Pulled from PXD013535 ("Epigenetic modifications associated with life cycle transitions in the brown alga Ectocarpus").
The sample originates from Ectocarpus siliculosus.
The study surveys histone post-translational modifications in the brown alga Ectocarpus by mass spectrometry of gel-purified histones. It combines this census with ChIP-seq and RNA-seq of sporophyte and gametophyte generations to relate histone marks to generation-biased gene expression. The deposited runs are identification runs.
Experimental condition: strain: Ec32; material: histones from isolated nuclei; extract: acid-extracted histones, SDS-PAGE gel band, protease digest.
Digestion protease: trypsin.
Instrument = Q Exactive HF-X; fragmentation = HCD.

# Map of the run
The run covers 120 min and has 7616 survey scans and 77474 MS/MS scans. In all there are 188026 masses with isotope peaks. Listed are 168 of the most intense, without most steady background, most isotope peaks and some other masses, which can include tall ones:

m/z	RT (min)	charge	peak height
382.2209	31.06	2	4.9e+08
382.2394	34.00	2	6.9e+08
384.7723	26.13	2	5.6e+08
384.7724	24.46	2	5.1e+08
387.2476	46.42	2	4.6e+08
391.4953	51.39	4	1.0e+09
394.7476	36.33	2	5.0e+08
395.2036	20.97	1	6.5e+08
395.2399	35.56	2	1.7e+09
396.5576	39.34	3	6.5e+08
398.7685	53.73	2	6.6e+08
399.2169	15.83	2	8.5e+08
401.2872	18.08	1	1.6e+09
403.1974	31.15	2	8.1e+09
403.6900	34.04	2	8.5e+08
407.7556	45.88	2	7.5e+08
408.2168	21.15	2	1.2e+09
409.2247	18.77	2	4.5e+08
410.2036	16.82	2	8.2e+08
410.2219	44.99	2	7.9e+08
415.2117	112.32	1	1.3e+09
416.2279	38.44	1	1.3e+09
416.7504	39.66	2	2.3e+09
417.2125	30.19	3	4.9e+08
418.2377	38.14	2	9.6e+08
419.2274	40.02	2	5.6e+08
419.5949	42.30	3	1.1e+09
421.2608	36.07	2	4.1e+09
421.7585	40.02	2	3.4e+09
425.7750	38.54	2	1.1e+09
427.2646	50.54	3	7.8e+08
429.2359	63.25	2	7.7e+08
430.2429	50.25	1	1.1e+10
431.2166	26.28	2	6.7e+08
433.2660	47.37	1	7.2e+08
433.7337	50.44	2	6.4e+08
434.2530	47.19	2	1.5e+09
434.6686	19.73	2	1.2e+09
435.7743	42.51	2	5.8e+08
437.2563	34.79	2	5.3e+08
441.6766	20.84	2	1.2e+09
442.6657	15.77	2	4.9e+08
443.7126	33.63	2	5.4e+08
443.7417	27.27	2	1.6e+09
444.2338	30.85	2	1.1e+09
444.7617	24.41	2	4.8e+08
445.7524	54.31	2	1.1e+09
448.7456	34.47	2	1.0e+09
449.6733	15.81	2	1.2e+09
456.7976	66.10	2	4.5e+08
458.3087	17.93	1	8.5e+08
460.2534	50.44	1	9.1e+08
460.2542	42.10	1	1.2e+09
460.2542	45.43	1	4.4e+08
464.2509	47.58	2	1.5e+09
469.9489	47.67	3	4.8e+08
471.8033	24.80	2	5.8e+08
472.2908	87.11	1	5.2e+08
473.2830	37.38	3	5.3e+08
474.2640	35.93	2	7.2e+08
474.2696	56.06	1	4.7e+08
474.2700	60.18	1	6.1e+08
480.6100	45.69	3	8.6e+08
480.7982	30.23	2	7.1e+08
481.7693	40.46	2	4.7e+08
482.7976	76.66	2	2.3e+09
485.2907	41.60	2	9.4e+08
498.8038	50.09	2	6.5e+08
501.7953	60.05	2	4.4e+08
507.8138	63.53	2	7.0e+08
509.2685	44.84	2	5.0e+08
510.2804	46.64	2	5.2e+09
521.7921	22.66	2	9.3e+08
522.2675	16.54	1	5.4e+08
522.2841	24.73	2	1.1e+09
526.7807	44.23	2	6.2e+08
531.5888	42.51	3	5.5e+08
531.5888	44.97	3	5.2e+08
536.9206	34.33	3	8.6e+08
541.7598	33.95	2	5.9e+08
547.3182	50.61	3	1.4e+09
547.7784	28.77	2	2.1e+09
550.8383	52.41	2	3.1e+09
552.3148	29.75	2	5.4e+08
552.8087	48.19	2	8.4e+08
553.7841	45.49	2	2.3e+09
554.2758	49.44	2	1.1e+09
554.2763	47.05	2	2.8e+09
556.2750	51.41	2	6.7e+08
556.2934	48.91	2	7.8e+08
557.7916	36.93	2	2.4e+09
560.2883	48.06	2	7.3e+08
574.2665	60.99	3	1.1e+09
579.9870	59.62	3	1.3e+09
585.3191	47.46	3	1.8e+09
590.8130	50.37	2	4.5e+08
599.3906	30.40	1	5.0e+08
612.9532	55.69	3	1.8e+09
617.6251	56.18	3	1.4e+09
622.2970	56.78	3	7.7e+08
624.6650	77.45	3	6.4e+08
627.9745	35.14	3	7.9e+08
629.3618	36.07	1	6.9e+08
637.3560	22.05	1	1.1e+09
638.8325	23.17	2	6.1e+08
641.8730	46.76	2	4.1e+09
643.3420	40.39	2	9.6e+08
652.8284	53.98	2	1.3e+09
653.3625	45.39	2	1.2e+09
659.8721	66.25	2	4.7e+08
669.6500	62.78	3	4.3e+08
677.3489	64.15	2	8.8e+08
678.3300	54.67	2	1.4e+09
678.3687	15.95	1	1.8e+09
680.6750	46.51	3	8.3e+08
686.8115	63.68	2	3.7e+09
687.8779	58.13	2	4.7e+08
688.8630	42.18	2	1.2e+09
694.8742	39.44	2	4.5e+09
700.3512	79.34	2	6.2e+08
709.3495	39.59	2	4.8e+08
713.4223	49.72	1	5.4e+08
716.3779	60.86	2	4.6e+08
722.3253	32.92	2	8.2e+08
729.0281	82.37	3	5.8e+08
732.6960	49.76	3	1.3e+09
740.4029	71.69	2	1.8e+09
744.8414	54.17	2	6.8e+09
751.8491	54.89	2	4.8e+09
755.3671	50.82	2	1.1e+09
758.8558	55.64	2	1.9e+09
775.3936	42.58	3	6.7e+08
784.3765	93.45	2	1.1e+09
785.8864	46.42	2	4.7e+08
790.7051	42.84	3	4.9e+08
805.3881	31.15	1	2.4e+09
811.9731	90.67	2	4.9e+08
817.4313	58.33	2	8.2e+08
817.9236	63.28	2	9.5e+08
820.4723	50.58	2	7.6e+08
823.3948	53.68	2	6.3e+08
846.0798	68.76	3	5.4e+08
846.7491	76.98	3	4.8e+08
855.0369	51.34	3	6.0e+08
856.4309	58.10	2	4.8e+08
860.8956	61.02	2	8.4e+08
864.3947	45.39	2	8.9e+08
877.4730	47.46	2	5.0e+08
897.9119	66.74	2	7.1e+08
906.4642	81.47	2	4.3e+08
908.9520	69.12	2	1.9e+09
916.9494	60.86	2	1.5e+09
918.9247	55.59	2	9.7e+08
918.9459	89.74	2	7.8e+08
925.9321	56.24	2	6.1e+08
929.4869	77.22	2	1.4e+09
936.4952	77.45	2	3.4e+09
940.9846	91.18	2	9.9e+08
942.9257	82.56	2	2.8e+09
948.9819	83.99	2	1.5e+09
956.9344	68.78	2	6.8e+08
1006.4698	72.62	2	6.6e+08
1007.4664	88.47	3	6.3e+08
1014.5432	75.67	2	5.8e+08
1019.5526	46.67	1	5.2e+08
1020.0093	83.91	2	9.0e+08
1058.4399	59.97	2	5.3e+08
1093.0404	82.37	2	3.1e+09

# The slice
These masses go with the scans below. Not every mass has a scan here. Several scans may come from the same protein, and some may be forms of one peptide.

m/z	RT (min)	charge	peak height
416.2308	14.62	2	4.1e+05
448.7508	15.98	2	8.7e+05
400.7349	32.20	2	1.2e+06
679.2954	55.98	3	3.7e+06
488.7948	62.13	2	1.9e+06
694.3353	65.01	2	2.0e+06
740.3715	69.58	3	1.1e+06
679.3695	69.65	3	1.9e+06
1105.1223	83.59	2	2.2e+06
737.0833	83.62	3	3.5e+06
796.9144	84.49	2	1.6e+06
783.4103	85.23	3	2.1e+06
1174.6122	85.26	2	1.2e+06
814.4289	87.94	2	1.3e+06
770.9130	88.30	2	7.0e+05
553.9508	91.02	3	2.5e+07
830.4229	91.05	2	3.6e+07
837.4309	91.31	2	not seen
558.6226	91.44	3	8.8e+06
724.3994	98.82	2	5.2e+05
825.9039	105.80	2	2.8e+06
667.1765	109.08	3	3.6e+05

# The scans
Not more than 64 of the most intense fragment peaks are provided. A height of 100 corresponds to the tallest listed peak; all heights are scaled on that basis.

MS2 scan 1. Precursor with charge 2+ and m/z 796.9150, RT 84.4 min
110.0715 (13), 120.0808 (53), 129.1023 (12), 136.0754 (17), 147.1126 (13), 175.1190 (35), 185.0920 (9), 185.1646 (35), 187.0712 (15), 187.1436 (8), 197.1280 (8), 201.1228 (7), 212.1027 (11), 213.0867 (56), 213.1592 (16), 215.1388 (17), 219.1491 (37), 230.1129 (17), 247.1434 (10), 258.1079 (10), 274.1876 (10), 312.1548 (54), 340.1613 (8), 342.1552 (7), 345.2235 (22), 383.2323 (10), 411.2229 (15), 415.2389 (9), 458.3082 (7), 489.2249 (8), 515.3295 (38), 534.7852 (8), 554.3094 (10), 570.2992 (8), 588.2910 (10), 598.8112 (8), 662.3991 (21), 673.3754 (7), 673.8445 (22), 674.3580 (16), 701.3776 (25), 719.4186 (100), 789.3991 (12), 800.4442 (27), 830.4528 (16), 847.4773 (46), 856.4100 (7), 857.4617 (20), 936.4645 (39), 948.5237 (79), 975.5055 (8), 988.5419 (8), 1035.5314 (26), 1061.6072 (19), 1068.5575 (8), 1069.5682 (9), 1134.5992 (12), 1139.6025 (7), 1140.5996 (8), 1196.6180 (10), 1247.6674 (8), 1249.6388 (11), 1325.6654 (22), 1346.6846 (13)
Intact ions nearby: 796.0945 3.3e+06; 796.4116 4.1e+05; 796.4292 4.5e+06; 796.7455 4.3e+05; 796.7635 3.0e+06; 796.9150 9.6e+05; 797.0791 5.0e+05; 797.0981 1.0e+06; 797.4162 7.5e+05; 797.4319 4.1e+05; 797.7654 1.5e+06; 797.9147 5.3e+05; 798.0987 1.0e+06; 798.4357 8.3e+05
Rank 1: FVPDVVFDDEGLIK (prob. 99%)
Interpreted peaks:
120.0808,F immonium
129.1023,y1-H2O
147.1126,y1
219.1491,a2
247.1434,b2
312.1548,int(VPD)
411.2229,int(VPDV)
673.8445,y12 2+
789.3991,y7
936.4645,y8
1035.5314,y9
1134.5992,y10
1249.6388,y11
1346.6846,y12
Apparently also in the isolation window: VIGFHFVGPNAGEITQGFGLAVR, charge 3, m/z 796.09; its peaks: y1 175.1190, b2 213.1592, y2 274.1876, y3 345.2235, y4 458.3082, y5 515.3295, b5 554.3094, y6 662.3991, b6 701.3776, y7 719.4186, b7 800.4442, y8 847.4773, b8 857.4617, y9 948.5237, y10 1061.6072, b10 1068.5575, b11 1139.6025, b12 1196.6180, y12 1247.6674, b13 1325.6654

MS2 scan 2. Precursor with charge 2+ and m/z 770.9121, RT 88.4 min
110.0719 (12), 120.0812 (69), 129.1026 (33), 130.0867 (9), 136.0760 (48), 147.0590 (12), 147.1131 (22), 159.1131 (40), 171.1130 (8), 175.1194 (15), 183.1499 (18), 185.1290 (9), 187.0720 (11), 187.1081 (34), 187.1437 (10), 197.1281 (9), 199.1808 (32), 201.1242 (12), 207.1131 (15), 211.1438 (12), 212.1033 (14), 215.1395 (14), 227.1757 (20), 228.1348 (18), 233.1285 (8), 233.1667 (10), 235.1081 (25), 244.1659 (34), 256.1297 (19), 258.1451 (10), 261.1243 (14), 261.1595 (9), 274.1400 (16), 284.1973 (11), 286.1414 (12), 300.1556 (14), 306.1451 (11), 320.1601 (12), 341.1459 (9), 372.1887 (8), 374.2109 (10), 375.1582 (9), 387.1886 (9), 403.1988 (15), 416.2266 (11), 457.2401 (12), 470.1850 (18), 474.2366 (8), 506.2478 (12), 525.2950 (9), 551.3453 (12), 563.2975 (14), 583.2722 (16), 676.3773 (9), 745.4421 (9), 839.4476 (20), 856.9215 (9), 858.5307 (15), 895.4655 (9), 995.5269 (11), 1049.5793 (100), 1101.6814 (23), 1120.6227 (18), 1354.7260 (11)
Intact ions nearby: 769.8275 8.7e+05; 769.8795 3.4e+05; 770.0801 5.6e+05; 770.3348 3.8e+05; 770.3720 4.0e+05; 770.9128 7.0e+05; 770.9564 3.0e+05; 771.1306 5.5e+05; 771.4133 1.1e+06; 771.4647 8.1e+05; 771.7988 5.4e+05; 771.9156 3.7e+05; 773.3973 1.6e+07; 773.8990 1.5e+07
Rank 1: SVSFAPIYLFGSPR (prob. 99%)
Interpreted peaks:
120.0812,F immonium
136.0760,Y immonium
159.1131,a2
175.1194,y1
183.1499,int(PI-CO)
187.1081,b2
207.1131,int(SF-CO)
211.1438,int(PI)
233.1667,int(LF-CO)
235.1081,int(SF)
256.1297,b3-H2O
261.1595,int(LF)
274.1400,b3
306.1451,int(SFA)
374.2109,int(PIY)
403.1988,b4-H2O
416.2266,y4
474.2366,b5-H2O
525.2950,y9 2+
563.2975,y5
676.3773,y6
839.4476,y7
1049.5793,y9
1120.6227,y10
1354.7260,y12

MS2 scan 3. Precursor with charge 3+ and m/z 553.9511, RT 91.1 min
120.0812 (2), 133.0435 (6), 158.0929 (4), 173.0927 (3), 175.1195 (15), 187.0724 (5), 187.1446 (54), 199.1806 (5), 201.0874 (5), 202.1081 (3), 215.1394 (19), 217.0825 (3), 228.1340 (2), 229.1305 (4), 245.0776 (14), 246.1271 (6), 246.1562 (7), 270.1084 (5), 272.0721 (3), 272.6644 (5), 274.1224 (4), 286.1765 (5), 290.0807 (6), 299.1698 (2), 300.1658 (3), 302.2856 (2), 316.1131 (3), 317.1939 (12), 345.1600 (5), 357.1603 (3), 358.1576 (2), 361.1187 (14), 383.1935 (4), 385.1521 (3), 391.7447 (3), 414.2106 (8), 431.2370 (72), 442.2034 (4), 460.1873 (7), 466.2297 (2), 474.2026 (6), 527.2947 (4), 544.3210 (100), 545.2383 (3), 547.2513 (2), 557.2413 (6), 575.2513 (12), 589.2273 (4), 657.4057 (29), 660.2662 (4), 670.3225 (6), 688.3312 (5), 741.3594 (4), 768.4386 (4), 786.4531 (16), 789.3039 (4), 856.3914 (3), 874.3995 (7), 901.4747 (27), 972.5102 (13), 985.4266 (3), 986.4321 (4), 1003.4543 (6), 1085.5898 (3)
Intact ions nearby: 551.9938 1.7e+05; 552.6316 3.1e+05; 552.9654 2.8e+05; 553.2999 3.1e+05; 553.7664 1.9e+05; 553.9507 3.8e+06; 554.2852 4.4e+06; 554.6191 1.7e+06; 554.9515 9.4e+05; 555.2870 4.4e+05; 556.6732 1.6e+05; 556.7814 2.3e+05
Rank 1: TIAEC[Carbamidomethyl]LADEIINAAR (prob. 99%)
Interpreted peaks:
133.0435,C(cam) immonium
158.0929,y1-NH3
173.0927,int(AE-CO)
175.1195,y1
187.0724,int(AD)
187.1446,a2
201.0874,int(AE)
215.1394,b2
217.0825,int(DE-CO)
228.1340,int(IN)
229.1305,y2-NH3
245.0776,int(DE)
246.1271,int(C[Carbamidomethyl]L-CO)
246.1562,y2
272.0721,int(EC[Carbamidomethyl]-H2O)
272.6644,y5 2+
274.1224,int(C[Carbamidomethyl]L)
286.1765,b3
290.0807,int(EC[Carbamidomethyl])
299.1698,int(INA)
300.1658,y3-NH3
316.1131,int(ADE)
317.1939,y3
345.1600,int(C[Carbamidomethyl]LA)
361.1187,int(AEC[Carbamidomethyl])
414.2106,y4-NH3
431.2370,y4
460.1873,int(C[Carbamidomethyl]LAD)
474.2026,int(IAEC[Carbamidomethyl])
527.2947,y5-NH3
544.3210,y5
557.2413,b5-H2O
575.2513,b5
657.4057,y6
670.3225,b6-H2O
688.3312,b6
741.3594,b7-H2O
768.4386,y7-H2O
786.4531,y7
856.3914,b8-H2O
874.3995,b8
901.4747,y8
972.5102,y9
985.4266,b9-H2O
986.4321,b9-H2O isotope
1085.5898,y10

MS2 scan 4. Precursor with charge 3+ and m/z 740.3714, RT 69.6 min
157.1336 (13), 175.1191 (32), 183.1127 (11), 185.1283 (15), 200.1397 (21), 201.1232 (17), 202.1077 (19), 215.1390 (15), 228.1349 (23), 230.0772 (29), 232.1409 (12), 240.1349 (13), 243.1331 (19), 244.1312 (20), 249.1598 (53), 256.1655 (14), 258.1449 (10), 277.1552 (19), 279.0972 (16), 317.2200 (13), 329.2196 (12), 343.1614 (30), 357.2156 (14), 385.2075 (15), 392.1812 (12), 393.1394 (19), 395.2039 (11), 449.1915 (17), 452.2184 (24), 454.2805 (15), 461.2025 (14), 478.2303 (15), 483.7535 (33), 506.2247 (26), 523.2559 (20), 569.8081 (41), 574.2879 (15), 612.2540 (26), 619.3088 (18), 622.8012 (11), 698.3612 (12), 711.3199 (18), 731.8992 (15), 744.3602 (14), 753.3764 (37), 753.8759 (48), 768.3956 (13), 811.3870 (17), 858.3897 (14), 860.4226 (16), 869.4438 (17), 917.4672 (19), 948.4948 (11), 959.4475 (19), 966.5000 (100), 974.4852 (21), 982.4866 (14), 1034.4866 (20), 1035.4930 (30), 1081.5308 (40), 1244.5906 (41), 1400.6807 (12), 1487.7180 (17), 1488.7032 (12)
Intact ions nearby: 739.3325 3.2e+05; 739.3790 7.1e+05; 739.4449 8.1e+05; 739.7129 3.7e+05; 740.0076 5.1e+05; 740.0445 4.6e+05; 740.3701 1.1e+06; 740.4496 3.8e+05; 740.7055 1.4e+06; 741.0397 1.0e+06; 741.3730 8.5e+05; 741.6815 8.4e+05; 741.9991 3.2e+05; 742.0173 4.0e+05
Rank 1: IYDNILSGVYDPTNEAHGIK (prob. 99%)
Interpreted peaks:
240.1349,int(LSG-H2O)
244.1312,int(SGV)
249.1598,a2
258.1449,int(LSG)
277.1552,b2
317.2200,y3
343.1614,int(DNI)
357.2156,int(LSGV)
392.1812,b3
393.1394,int(YDN)
454.2805,y4
478.2303,a4
483.7535,y9 2+
506.2247,b4
619.3088,b5
622.8012,y11 2+
744.3602,y14 2+
768.3956,y7
869.4438,y8
948.4948,y9-H2O
966.5000,y9
1081.5308,y10
1244.5906,y11
1400.6807,y13
1487.7180,y14

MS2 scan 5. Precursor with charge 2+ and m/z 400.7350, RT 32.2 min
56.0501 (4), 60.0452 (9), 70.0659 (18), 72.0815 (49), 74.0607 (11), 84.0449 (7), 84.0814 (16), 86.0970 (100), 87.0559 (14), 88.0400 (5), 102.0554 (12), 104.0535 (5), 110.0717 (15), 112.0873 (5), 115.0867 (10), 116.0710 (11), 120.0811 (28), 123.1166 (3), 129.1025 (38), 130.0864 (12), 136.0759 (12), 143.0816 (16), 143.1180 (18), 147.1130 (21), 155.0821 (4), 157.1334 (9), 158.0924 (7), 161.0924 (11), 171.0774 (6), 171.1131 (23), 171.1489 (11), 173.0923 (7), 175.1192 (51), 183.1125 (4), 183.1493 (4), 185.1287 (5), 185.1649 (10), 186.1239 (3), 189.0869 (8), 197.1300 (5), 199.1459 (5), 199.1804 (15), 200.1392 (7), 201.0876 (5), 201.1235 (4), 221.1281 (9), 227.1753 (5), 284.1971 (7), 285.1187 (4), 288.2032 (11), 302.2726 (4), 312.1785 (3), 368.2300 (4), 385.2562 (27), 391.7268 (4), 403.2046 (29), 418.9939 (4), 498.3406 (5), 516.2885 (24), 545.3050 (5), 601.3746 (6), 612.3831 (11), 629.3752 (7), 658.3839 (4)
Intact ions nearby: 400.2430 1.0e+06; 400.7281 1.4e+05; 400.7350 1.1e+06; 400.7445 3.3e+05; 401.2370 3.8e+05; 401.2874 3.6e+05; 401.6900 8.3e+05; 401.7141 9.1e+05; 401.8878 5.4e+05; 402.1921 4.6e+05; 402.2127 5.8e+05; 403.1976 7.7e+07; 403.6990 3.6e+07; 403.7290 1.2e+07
Rank 1: STNIPLR (prob. 98%)
Interpreted peaks:
60.0452,a1
70.0659,P immonium
74.0607,T immonium
86.0970,L/I immonium
87.0559,N immonium
112.0873,R-NH3 immonium
158.0924,y1-NH3
161.0924,a2
171.0774,b2-H2O
175.1192,y1
189.0869,b2
285.1187,b3-H2O
288.2032,y2
368.2300,y3-NH3
385.2562,y3
391.7268,p-H2O 2+
498.3406,y4
612.3831,y5

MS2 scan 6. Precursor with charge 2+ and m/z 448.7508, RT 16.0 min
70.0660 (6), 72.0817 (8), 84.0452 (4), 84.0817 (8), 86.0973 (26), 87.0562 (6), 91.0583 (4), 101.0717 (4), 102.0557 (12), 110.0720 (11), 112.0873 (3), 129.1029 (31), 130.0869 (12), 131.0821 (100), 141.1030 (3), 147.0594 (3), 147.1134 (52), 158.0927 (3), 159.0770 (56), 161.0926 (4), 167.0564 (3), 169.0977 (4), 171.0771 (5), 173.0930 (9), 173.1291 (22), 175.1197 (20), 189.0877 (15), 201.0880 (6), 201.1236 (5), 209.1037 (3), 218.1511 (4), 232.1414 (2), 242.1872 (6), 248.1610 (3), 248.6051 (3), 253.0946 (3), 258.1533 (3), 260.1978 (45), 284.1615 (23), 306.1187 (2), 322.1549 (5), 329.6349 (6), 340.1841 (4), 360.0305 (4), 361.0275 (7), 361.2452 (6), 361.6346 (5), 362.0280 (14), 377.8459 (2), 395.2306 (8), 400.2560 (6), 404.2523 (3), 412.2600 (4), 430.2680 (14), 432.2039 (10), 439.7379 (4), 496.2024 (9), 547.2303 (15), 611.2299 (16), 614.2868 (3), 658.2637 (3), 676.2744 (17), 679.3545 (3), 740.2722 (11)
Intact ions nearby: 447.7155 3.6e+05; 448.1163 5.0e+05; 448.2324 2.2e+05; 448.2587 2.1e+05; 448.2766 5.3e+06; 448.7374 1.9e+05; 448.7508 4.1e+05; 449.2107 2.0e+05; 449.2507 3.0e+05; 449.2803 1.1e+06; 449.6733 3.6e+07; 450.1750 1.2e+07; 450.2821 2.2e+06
Rank 1: unidentified

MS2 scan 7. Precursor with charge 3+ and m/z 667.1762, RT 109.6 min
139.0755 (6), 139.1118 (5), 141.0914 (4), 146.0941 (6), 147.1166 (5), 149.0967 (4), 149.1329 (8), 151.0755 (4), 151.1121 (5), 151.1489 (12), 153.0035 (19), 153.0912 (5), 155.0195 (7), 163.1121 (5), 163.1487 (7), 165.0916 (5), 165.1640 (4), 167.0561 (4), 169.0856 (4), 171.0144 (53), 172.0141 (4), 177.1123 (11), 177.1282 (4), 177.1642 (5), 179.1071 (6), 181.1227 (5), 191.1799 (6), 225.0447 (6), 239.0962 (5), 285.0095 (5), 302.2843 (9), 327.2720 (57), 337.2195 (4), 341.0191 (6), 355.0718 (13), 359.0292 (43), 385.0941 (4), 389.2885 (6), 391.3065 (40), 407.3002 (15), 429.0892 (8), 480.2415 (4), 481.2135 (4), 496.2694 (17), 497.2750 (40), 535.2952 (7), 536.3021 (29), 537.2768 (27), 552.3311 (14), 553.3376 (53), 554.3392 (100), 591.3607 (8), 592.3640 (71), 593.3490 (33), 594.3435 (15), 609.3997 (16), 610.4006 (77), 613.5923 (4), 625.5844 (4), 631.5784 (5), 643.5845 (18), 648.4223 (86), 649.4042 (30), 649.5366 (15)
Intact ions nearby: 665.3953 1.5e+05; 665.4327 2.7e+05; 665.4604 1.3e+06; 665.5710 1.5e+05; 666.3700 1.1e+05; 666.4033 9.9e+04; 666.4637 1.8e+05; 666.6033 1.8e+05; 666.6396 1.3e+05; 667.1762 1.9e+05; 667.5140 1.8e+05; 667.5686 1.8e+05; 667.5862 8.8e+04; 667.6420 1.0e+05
Rank 1: no confident match

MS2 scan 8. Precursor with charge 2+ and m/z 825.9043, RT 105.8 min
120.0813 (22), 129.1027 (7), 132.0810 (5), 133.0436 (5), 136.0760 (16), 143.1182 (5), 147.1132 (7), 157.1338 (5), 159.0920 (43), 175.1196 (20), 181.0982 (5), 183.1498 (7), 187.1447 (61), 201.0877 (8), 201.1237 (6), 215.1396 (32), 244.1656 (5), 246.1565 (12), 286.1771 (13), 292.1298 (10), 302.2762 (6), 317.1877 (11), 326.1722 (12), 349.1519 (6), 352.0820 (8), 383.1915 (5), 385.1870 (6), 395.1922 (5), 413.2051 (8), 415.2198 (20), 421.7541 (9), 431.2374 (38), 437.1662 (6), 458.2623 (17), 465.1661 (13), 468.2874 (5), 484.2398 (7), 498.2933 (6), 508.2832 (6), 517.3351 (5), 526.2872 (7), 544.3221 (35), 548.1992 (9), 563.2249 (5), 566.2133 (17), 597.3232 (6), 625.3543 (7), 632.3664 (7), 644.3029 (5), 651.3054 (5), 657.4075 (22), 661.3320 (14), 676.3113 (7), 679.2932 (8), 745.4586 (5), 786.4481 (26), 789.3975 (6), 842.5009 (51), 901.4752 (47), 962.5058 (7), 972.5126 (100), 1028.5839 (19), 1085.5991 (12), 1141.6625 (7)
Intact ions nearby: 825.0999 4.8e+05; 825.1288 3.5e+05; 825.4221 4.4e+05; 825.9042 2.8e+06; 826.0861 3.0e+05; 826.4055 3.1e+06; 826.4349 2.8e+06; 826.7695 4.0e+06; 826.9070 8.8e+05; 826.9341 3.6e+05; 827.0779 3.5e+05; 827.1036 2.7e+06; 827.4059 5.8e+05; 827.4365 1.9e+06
Relative to scan 3, this peptide measures about 9.04 Da lighter. Shared peaks include scan 3's y2, y4, y5, y6, y7, y8, y9 and y10. Moved by the same mass: that scan's b5 to 566.2133, b6 to 679.2932.
Rank 1: TIAEC[Trioxidation]LADEIINAAR (prob. 90%)
Interpreted peaks:
175.1196,y1
187.1447,a2
201.0877,int(AE)
215.1396,b2
246.1565,y2
286.1771,b3
352.0820,int(AEC[Trioxidation])
415.2198,b4
431.2374,y4
465.1661,int(IAEC[Trioxidation])
544.3221,y5
548.1992,b5-H2O
566.2133,b5
651.3054,a6
657.4075,y6
679.2932,b6
786.4481,y7
901.4752,y8
972.5126,y9
1085.5991,y10

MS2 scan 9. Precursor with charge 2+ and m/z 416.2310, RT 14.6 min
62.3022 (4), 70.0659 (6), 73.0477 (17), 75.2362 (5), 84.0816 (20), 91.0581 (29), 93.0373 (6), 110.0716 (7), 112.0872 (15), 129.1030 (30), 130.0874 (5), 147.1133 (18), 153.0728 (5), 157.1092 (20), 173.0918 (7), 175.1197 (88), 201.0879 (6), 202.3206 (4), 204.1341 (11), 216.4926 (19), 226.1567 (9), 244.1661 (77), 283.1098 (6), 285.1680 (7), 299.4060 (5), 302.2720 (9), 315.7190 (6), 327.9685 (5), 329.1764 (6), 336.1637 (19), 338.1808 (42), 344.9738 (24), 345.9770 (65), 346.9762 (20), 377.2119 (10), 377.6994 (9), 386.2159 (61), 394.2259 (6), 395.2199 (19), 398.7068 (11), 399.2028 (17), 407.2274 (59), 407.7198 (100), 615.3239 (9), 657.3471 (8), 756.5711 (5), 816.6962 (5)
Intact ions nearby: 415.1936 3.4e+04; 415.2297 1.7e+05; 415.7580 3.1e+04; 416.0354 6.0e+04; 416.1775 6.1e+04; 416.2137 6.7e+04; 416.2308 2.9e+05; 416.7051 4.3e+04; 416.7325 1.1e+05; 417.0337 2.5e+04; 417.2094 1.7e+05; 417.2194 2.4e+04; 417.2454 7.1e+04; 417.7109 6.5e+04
Rank 1: no confident match

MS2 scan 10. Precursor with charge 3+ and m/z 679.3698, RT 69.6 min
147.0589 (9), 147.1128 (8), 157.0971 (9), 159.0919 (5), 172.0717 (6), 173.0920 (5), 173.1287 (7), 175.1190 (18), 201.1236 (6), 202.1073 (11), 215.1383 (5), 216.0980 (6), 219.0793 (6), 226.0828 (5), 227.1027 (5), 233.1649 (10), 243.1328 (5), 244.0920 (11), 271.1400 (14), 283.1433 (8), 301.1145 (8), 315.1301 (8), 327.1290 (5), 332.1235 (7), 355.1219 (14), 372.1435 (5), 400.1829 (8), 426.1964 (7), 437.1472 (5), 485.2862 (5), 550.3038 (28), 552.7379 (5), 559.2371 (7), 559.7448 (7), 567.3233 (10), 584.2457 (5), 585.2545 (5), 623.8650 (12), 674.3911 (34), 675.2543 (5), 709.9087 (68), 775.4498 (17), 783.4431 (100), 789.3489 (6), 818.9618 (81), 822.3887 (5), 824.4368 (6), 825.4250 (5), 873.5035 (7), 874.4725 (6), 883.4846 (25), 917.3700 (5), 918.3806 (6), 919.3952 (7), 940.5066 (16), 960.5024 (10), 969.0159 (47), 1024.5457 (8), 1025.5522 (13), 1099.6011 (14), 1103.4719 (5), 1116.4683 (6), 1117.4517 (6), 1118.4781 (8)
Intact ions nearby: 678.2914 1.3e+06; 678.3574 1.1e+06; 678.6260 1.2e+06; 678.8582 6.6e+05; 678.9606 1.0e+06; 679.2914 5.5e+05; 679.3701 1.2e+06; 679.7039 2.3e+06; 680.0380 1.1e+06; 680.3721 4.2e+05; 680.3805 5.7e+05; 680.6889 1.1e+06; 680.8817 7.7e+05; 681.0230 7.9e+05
Rank 1: VGNEAFATLTTRPGVSIFR (prob. 99%)
Interpreted peaks:
157.0971,b2
172.0717,int(GN)
173.0920,int(AT)
173.1287,int(SI-CO)
175.1190,y1
201.1236,int(SI)
215.1383,int(TL)
216.0980,int(NE-CO)
226.0828,int(NE-H2O)
244.0920,int(NE)
271.1400,b3
301.1145,int(GNE)
315.1301,int(NEA)
400.1829,b4
567.3233,y10 2+
623.8650,y11 2+
674.3911,y12 2+
709.9087,y13 2+
775.4498,y7
783.4431,y14 2+
818.9618,y15 2+
874.4725,y16-H2O 2+
883.4846,y16 2+
940.5066,y17 2+
960.5024,y18-NH3 2+
969.0159,y18 2+

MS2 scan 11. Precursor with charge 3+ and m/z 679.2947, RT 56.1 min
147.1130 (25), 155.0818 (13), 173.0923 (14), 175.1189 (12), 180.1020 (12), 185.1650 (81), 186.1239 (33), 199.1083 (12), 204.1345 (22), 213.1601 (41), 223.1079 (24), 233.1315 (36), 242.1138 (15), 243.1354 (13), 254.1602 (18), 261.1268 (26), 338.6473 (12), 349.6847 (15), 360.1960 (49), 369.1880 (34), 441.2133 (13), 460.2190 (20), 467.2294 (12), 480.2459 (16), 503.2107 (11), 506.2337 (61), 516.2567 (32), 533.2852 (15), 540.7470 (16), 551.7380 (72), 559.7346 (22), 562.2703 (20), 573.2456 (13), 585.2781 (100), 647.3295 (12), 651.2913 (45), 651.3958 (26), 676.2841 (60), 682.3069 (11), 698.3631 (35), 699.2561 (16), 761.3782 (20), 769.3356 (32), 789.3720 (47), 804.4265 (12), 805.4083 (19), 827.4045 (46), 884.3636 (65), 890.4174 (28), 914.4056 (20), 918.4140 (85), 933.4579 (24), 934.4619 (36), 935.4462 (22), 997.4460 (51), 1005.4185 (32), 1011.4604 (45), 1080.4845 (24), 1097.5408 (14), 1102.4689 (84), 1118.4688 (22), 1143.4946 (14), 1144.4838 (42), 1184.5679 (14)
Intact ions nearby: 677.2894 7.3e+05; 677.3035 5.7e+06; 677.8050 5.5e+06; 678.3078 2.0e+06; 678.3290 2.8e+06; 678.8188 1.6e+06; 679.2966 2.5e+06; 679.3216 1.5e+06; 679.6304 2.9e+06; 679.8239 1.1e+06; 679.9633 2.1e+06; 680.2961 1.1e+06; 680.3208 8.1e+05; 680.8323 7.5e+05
Rank 1: unknown

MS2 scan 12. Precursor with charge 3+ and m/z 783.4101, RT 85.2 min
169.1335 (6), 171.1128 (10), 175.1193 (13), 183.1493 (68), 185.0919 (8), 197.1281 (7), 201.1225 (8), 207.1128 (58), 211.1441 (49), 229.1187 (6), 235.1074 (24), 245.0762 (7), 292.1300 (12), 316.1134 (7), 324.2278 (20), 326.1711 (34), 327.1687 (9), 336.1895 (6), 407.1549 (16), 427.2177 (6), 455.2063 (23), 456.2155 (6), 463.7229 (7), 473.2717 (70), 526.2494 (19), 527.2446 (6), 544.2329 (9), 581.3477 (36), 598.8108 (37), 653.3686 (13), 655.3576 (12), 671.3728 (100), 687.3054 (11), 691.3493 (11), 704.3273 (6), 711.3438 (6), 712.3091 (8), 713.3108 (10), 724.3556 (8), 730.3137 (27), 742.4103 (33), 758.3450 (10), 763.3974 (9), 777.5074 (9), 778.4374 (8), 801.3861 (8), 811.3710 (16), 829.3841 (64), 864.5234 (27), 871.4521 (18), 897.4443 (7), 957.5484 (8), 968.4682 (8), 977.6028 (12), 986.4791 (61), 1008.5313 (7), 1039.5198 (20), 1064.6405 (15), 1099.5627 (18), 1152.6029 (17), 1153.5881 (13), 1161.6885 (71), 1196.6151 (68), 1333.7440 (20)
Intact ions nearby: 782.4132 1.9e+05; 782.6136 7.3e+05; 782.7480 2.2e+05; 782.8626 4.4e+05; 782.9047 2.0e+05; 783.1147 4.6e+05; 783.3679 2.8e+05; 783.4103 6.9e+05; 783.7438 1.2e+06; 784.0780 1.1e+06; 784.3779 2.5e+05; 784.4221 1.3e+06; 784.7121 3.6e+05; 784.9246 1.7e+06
Rank 1: AASGEQWVPILPIDEAPTPGTAK (prob. 99%)
Interpreted peaks:
169.1335,int(VP-CO)
183.1493,int(PI-CO)
197.1281,int(VP)
201.1225,y2-NH3
211.1441,int(PI)
229.1187,int(ID)
245.0762,int(DE)
316.1134,int(DEA)
324.2278,int(PIL)
326.1711,int(PID)
327.1687,int(PGTA)
336.1895,y7 2+
473.2717,y5
526.2494,int(PIDEA)
544.2329,b6
598.8108,y12 2+
655.3576,y13 2+
671.3728,y7
712.3091,b7-H2O
730.3137,b7
742.4103,y8
801.3861,a8
811.3710,b8-H2O
829.3841,b8
871.4521,y9
968.4682,y10-H2O
986.4791,y10
1039.5198,b10
1099.5627,y11
1152.6029,b11
1196.6151,y12

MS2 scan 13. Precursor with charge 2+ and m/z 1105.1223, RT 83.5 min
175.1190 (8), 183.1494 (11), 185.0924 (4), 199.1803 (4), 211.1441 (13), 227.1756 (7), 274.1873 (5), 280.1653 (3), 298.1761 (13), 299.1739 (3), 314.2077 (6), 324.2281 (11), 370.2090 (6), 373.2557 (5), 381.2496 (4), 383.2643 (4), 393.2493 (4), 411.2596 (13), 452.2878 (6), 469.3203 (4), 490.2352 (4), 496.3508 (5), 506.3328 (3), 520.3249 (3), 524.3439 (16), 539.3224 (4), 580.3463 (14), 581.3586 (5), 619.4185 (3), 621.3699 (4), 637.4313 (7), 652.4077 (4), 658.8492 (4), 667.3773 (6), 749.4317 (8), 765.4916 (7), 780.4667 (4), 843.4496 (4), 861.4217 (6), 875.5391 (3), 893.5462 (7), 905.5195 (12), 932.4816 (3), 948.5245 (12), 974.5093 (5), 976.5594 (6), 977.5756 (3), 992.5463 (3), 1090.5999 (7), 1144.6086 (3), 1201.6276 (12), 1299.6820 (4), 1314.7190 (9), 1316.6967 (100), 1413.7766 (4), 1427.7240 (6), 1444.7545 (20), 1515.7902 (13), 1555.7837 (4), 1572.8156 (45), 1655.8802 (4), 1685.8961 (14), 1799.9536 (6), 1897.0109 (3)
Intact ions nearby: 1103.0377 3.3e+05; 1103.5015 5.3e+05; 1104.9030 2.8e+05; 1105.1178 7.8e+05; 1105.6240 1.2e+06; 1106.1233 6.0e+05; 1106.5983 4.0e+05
Rank 1: LLSPILGAQPENAGVQTFVVR (prob. 99%)
Interpreted peaks:
175.1190,y1
183.1494,int(PI-CO)
185.0924,int(SP)
199.1803,a2
211.1441,int(PI)
227.1756,b2
274.1873,y2
280.1653,int(LSP-H2O)
298.1761,int(LSP)
314.2077,b3
324.2281,int(PIL)
370.2090,int(LGAQ)
373.2557,y3
381.2496,int(PILG)
383.2643,a4
393.2493,b4-H2O
411.2596,b4
452.2878,int(PILGA)
496.3508,a5
506.3328,b5-H2O
520.3249,y4
524.3439,b5
580.3463,int(PILGAQ)
619.4185,b6-H2O
621.3699,y5
637.4313,b6
658.8492,y12 2+
749.4317,y6
765.4916,b8
843.4496,y16 2+
875.5391,b9-H2O
893.5462,b9
905.5195,y8
948.5245,y18 2+
976.5594,y9
1090.5999,y10
1201.6276,y11-H2O
1316.6967,y12
1427.7240,y13-NH3
1444.7545,y13
1515.7902,y14
1555.7837,y15-NH3
1572.8156,y15
1685.8961,y16

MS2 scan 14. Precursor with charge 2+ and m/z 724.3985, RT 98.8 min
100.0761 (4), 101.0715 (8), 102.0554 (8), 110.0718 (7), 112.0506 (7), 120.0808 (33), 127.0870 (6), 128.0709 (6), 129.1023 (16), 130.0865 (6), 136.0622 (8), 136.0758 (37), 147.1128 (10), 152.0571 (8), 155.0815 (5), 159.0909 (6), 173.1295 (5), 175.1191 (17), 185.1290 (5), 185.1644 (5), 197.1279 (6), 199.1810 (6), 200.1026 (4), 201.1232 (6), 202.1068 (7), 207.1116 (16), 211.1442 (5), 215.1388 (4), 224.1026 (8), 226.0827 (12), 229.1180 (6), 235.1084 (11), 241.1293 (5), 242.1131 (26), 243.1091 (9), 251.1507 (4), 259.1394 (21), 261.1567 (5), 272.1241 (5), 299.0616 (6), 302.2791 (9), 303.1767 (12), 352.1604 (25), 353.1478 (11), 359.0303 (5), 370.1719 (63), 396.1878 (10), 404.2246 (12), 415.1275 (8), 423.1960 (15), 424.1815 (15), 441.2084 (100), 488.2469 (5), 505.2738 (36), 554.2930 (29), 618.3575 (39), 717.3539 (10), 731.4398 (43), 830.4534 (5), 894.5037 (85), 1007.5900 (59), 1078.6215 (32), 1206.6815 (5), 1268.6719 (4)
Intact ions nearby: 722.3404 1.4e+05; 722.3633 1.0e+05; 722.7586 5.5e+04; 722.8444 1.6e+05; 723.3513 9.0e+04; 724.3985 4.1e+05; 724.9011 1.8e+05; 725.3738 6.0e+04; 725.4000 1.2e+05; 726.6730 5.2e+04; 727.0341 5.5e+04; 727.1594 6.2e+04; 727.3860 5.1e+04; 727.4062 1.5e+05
Rank 1: [Formyl]-VNQALYLITTGAR (prob. 75%)
Interpreted peaks:
100.0761,a1
101.0715,Q immonium
128.0709,b1
136.0758,Y immonium
175.1191,y1
185.1290,int(AL)
197.1279,int(IT-H2O)
200.1026,int(QA)
215.1388,int(IT)
224.1026,b2-H2O
242.1131,b2
243.1091,int(NQ)
303.1767,y3
352.1604,b3-H2O
353.1478,b3-NH3
370.1719,b3
404.2246,y4
423.1960,b4-H2O
424.1815,b4-NH3
441.2084,b4
488.2469,y5-NH3
505.2738,y5
554.2930,b5
618.3575,y6
717.3539,b6
731.4398,y7
894.5037,y8
1007.5900,y9
1078.6215,y10
1206.6815,y11

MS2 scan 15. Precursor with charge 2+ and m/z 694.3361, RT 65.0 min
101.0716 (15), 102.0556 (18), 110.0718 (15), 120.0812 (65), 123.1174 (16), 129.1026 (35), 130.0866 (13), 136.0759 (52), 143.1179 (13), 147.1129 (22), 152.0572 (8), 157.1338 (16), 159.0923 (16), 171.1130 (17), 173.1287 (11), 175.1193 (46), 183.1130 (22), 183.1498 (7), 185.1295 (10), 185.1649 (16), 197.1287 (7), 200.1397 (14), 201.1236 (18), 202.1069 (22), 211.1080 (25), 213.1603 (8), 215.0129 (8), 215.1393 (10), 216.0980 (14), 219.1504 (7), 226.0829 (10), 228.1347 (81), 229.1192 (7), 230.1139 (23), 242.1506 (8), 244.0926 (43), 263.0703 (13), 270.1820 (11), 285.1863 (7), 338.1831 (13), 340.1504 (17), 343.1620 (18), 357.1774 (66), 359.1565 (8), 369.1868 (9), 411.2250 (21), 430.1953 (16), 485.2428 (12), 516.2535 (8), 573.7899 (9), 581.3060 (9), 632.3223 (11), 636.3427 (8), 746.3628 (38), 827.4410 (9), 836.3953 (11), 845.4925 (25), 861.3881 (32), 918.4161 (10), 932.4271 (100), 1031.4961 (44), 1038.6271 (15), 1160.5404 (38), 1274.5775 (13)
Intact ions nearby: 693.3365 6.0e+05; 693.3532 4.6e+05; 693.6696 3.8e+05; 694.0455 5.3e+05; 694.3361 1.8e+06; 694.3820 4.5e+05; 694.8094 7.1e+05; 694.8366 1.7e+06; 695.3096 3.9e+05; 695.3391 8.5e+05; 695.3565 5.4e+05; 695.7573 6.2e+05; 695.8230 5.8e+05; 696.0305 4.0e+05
Rank 1: INEVADNFFYR (prob. 99%)
Interpreted peaks:
102.0556,E immonium
120.0812,F immonium
136.0759,Y immonium
143.1179,int(VA-CO)
171.1130,int(VA)
175.1193,y1
200.1397,a2
201.1236,int(EV-CO)
211.1080,b2-NH3
216.0980,int(NE-CO)
226.0829,int(NE-H2O)
228.1347,b2
229.1192,int(EV)
244.0926,int(NE)
338.1831,y2
340.1504,b3-NH3
343.1620,int(NEV)
357.1774,b3
516.2535,y8 2+
632.3223,y4
746.3628,y5
861.3881,y6
932.4271,y7
1031.4961,y8
1160.5404,y9
1274.5775,y10

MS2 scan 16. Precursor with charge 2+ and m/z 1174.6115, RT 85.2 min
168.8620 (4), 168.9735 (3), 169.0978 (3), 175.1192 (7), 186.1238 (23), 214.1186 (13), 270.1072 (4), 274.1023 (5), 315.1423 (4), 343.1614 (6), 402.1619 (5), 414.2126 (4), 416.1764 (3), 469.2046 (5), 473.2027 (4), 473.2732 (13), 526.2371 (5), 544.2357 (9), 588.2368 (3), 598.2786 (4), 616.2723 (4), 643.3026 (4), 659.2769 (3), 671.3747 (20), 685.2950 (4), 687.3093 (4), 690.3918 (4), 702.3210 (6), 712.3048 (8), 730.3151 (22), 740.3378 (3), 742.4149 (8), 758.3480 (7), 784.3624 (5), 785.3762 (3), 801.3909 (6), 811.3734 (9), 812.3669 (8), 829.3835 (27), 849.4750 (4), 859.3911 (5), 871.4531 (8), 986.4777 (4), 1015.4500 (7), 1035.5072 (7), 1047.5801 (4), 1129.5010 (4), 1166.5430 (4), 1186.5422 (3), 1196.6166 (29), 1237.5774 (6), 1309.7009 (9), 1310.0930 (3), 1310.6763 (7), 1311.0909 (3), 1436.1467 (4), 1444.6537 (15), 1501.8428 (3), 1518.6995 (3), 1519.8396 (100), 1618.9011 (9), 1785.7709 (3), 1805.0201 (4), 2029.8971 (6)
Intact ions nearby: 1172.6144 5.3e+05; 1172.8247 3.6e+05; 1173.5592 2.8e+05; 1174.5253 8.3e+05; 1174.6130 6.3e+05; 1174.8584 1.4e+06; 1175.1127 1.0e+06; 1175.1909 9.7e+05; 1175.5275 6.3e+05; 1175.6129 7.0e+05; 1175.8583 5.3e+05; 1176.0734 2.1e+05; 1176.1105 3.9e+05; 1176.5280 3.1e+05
Same neutral mass as scan 12, at another charge and at about the same time. Recurring here: scan 12's b7, b8, y5, y7, y8, y9, y10 and y12.
Rank 1: AASGEQWVPILPIDEAPTPGTAK (prob. 99%)
Interpreted peaks:
169.0978,int(AP)
274.1023,int(SGE)
402.1619,int(SGEQ)
414.2126,int(QWV)
416.1764,b5
473.2732,y5
544.2357,b6
671.3747,y7
702.3210,a7
712.3048,b7-H2O
730.3151,b7
742.4149,y8
801.3909,a8
811.3734,b8-H2O
812.3669,b8-NH3
829.3835,b8
871.4531,y9
986.4777,y10
1196.6166,y12
1309.7009,y13
1501.8428,y15-H2O
1519.8396,y15
1618.9011,y16

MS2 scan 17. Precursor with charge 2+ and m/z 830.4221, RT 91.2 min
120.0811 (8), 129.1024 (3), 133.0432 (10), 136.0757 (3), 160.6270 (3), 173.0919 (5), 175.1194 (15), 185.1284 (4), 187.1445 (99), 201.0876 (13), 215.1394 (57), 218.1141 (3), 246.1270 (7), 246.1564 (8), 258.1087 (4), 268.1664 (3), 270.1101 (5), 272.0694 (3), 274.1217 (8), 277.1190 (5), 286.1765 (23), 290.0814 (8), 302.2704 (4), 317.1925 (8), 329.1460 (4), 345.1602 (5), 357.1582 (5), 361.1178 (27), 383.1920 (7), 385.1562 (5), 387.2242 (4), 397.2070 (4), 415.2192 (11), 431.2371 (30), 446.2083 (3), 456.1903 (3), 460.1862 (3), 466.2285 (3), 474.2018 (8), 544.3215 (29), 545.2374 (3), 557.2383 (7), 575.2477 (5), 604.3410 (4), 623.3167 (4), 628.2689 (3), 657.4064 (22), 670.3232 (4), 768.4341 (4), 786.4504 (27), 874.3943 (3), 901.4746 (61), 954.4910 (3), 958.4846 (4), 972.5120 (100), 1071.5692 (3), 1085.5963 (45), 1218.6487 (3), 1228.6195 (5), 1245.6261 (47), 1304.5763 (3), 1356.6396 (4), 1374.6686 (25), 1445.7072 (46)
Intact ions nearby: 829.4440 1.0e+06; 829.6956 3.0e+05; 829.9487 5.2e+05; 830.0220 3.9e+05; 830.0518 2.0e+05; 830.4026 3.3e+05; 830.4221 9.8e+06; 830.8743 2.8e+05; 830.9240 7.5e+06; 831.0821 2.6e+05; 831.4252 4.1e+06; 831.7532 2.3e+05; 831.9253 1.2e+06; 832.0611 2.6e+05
Same neutral mass as scan 3, in a different charge state and at about the same time. Recurring here: that scan's y3, y4, y5, y6, y7, y8, y9 and y10.
Rank 1: TIAEC[Carbamidomethyl]LADEIINAAR (prob. 99%)
Interpreted peaks:
133.0432,C(cam) immonium
173.0919,int(AE-CO)
175.1194,y1
185.1284,int(IA)
187.1445,a2
201.0876,int(AE)
215.1394,b2
246.1270,int(C[Carbamidomethyl]L-CO)
246.1564,y2
268.1664,b3-H2O
272.0694,int(EC[Carbamidomethyl]-H2O)
274.1217,int(C[Carbamidomethyl]L)
286.1765,b3
290.0814,int(EC[Carbamidomethyl])
317.1925,y3
345.1602,int(C[Carbamidomethyl]LA)
361.1178,int(AEC[Carbamidomethyl])
387.2242,a4
397.2070,b4-H2O
415.2192,b4
431.2371,y4
460.1862,int(C[Carbamidomethyl]LAD)
474.2018,int(IAEC[Carbamidomethyl])
544.3215,y5
557.2383,b5-H2O
575.2477,b5
623.3167,y11 2+
657.4064,y6
670.3232,b6-H2O
768.4341,y7-H2O
786.4504,y7
874.3943,b8
901.4746,y8
972.5120,y9
1085.5963,y10
1245.6261,y11
1374.6686,y12
1445.7072,y13

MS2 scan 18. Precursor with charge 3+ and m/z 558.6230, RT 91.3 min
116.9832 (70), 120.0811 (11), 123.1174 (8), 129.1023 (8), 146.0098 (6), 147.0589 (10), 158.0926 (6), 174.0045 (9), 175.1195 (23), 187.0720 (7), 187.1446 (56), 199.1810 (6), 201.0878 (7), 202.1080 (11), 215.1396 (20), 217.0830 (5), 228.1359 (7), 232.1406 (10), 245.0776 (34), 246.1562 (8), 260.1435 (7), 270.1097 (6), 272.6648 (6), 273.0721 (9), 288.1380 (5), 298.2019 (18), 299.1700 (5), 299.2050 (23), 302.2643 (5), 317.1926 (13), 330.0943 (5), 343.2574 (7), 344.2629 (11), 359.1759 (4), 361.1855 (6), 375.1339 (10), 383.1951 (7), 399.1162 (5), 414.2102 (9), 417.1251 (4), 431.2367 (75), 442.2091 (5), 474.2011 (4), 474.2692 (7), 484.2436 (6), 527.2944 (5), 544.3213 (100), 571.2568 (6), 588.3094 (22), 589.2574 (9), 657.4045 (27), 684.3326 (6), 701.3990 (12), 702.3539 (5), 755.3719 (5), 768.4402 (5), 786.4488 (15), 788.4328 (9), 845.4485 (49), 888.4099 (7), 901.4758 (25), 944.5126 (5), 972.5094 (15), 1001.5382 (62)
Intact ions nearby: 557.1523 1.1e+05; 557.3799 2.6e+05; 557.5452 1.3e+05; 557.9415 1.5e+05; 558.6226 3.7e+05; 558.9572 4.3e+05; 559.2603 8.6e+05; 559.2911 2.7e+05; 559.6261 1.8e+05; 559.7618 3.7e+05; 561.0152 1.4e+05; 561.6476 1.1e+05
Relative to scan 3, the neutral mass is about 14.02 Da heavier. The peaks in common include scan 3's y3, y4, y5, y5 2+, y6, y7, y8 and y9. Moved by the same mass: scan 3's b6 to 702.3539, b8 to 888.4099.
Rank 1: TIAE[Methyl]C[Carbamidomethyl]LADEIINAAR (prob. 90%)
Interpreted peaks:
158.0926,y1-NH3
175.1195,y1
187.0720,int(AD)
187.1446,a2
215.1396,b2
217.0830,int(DE-CO)
228.1359,int(IN)
245.0776,int(DE)
246.1562,y2
272.6648,y5 2+
299.1700,int(INA)
317.1926,y3
375.1339,int(AE[Methyl]C[Carbamidomethyl])
414.2102,y4-NH3
431.2367,y4
527.2944,y5-NH3
544.3213,y5
571.2568,b5-H2O
657.4045,y6
702.3539,b6
755.3719,b7-H2O
768.4402,y7-H2O
786.4488,y7
888.4099,b8
901.4758,y8
972.5094,y9

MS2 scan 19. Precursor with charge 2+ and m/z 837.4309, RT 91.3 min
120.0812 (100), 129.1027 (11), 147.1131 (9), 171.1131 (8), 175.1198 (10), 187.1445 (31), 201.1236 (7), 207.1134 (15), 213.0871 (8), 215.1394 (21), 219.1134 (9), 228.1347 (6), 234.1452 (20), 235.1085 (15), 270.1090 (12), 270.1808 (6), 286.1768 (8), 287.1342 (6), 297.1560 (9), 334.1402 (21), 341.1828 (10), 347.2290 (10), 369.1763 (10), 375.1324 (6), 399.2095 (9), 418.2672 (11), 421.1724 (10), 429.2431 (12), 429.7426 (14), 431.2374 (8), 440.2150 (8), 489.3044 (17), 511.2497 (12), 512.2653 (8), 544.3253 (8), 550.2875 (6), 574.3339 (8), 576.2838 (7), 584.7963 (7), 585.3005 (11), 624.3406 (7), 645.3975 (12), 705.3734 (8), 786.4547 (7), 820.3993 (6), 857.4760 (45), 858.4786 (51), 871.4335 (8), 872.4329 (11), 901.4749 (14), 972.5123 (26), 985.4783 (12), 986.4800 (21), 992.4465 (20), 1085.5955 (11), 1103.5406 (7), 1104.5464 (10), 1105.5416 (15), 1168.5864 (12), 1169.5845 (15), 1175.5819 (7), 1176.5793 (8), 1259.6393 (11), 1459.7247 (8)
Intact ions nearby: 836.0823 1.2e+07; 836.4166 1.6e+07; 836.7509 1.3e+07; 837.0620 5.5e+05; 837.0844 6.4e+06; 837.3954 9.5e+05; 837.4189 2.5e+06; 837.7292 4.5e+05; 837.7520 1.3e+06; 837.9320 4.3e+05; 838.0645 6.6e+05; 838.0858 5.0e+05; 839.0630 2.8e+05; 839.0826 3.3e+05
Relative to scan 3, the neutral mass is about 14.02 Da heavier. Shared peaks include that scan's b3, y1, y4, y5, y7, y8, y9 and y10.
Rank 1: TIAEC[Propionamide]LADEIINAAR (prob. 90%)
Interpreted peaks:
175.1198,y1
187.1445,a2
215.1394,b2
286.1768,b3
431.2374,y4
544.3253,y5
786.4547,y7
901.4749,y8
972.5123,y9
1085.5955,y10
1259.6393,y11
1459.7247,y13

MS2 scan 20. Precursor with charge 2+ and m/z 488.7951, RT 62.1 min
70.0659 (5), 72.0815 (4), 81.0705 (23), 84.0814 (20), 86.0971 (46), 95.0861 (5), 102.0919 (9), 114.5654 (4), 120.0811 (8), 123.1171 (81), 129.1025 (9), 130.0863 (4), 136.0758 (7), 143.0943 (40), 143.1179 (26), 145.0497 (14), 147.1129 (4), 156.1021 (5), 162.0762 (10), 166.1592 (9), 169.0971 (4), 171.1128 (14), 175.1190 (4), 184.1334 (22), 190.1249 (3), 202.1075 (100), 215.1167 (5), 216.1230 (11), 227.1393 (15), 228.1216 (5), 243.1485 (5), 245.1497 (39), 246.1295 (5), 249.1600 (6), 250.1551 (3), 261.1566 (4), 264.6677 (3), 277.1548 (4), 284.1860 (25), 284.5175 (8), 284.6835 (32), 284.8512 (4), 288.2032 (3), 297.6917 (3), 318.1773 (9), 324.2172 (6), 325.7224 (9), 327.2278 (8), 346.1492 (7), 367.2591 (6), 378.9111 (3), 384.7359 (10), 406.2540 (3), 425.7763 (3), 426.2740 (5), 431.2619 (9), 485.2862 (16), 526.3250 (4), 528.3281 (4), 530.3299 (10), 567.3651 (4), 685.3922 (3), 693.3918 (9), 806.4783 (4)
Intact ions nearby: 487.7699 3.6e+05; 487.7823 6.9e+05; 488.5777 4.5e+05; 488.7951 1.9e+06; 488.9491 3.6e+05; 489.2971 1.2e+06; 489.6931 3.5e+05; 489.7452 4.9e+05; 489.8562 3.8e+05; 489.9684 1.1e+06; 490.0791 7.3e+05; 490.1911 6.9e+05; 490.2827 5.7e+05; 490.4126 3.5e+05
Rank 1: GLLYVLGNK (prob. 99%)
Interpreted peaks:
72.0815,V immonium
84.0814,K-NH3 immonium
86.0971,L/I immonium
129.1025,y1-H2O
130.0863,y1-NH3
136.0758,Y immonium
143.1179,a2
147.1129,y1
171.1128,b2
261.1566,y2
318.1773,y3
431.2619,y4
530.3299,y5
693.3918,y6
806.4783,y7

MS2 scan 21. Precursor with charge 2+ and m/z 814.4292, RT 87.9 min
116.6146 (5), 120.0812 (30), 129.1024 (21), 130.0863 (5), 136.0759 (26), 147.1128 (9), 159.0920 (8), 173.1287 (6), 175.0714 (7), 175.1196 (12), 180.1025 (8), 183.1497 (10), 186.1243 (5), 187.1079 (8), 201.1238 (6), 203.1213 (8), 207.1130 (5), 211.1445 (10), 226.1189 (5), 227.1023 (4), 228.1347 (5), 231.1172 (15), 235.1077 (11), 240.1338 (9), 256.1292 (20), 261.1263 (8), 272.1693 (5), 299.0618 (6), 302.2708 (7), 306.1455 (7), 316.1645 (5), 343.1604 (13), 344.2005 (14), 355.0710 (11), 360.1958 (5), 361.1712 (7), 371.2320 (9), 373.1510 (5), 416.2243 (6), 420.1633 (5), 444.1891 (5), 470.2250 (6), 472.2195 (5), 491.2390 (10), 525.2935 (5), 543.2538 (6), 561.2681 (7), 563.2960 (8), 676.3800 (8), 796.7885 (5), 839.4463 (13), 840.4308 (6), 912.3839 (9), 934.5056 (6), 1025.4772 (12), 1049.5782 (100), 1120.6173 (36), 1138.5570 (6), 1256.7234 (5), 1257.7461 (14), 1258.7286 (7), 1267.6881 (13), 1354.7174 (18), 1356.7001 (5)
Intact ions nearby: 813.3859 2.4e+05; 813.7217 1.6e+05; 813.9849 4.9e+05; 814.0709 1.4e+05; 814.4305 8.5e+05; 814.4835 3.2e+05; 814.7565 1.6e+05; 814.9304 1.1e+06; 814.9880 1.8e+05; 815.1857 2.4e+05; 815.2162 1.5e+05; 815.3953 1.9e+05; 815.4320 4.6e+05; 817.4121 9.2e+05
Compared with scan 2, this peptide measures about 87.03 Da heavier. Shared peaks include that scan's y4, y5, y6, y7, y9, y9 2+, y10 and y12. Shifted by that mass: scan 2's b3 to 361.1712 (b4 here).
Rank 1: SSVSFAPIYLFGSPR (prob. 99%)
Interpreted peaks:
120.0812,F immonium
136.0759,Y immonium
175.0714,b2
175.1196,y1
183.1497,int(PI-CO)
187.1079,int(SV)
207.1130,int(SF-CO)
211.1445,int(PI)
235.1077,int(SF)
256.1292,b3-H2O
272.1693,y2
306.1455,int(SFA)
316.1645,int(FAP)
343.1604,b4-H2O
361.1712,b4
416.2243,y4
525.2935,y9 2+
561.2681,b6-H2O
563.2960,y5
676.3800,y6
839.4463,y7
934.5056,y8-H2O
1049.5782,y9
1120.6173,y10
1267.6881,y11
1354.7174,y12
1356.7001,b13

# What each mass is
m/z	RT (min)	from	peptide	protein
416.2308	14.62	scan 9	no label	-
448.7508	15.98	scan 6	no label	-
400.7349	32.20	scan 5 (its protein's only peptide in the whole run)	STNIPLR	B box-type domain-containing protein (D7G1F4) (rests on one peptide)
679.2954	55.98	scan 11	no label	-
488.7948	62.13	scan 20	GLLYVLGNK	Rieske domain-containing protein (D8LI27)
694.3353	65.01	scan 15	INEVADNFFYR	Novel protein (D7FY89)
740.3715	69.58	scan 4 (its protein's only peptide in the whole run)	IYDNILSGVYDPTNEAHGIK	Rab2A (rests on one peptide)
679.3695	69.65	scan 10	VGNEAFATLTTRPGVSIFR	Lipase (D8LBM6)
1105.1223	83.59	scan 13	LLSPILGAQPENAGVQTFVVR	Rieske domain-containing protein (D8LI27)
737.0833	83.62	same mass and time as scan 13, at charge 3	LLSPILGAQPENAGVQTFVVR	Rieske domain-containing protein (D8LI27)
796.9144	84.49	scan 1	FVPDVVFDDEGLIK	Novel protein (D7FY89)
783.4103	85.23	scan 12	AASGEQWVPILPIDEAPTPGTAK	Rieske domain-containing protein (D8LI27)
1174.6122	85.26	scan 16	AASGEQWVPILPIDEAPTPGTAK	Rieske domain-containing protein (D8LI27)
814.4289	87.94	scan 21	SSVSFAPIYLFGSPR	Lipase (D8LBM6)
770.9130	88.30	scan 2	SVSFAPIYLFGSPR	Lipase (D8LBM6)
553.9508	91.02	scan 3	TIAEC[Carbamidomethyl]LADEIINAAR	Small ribosomal subunit protein uS7 domain-containing protein (D7G1X8)
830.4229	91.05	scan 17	TIAEC[Carbamidomethyl]LADEIINAAR	Small ribosomal subunit protein uS7 domain-containing protein (D7G1X8)
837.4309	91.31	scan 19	TIAEC[Propionamide]LADEIINAAR	Small ribosomal subunit protein uS7 domain-containing protein (D7G1X8)
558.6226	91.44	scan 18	TIAE[Methyl]C[Carbamidomethyl]LADEIINAAR	Small ribosomal subunit protein uS7 domain-containing protein (D7G1X8)
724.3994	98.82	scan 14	[Formyl]-VNQALYLITTGAR (uncertain)	Small ribosomal subunit protein uS7 domain-containing protein (D7G1X8), if the peptide is right
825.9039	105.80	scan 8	TIAEC[Trioxidation]LADEIINAAR	Small ribosomal subunit protein uS7 domain-containing protein (D7G1X8)
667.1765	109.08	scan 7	no label	-

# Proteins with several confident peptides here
- Scans 1 and 15: 2 peptides of Novel protein (Esi_0034_0095, D7FY89). These scans cover residues 34-44 and 675-688 of its 934 residues.
- Scans 2, 10 and 21: 3 peptides of Lipase (Esi_0000_0546, D8LBM6). These scans cover residues 252-285 of its 383 residues.
- Scans 12, 13, 16 and 20: 3 peptides of Rieske domain-containing protein (Esi_0201_0029, D8LI27). These scans cover residues 44-66, 83-91 and 136-156 of its 194 residues.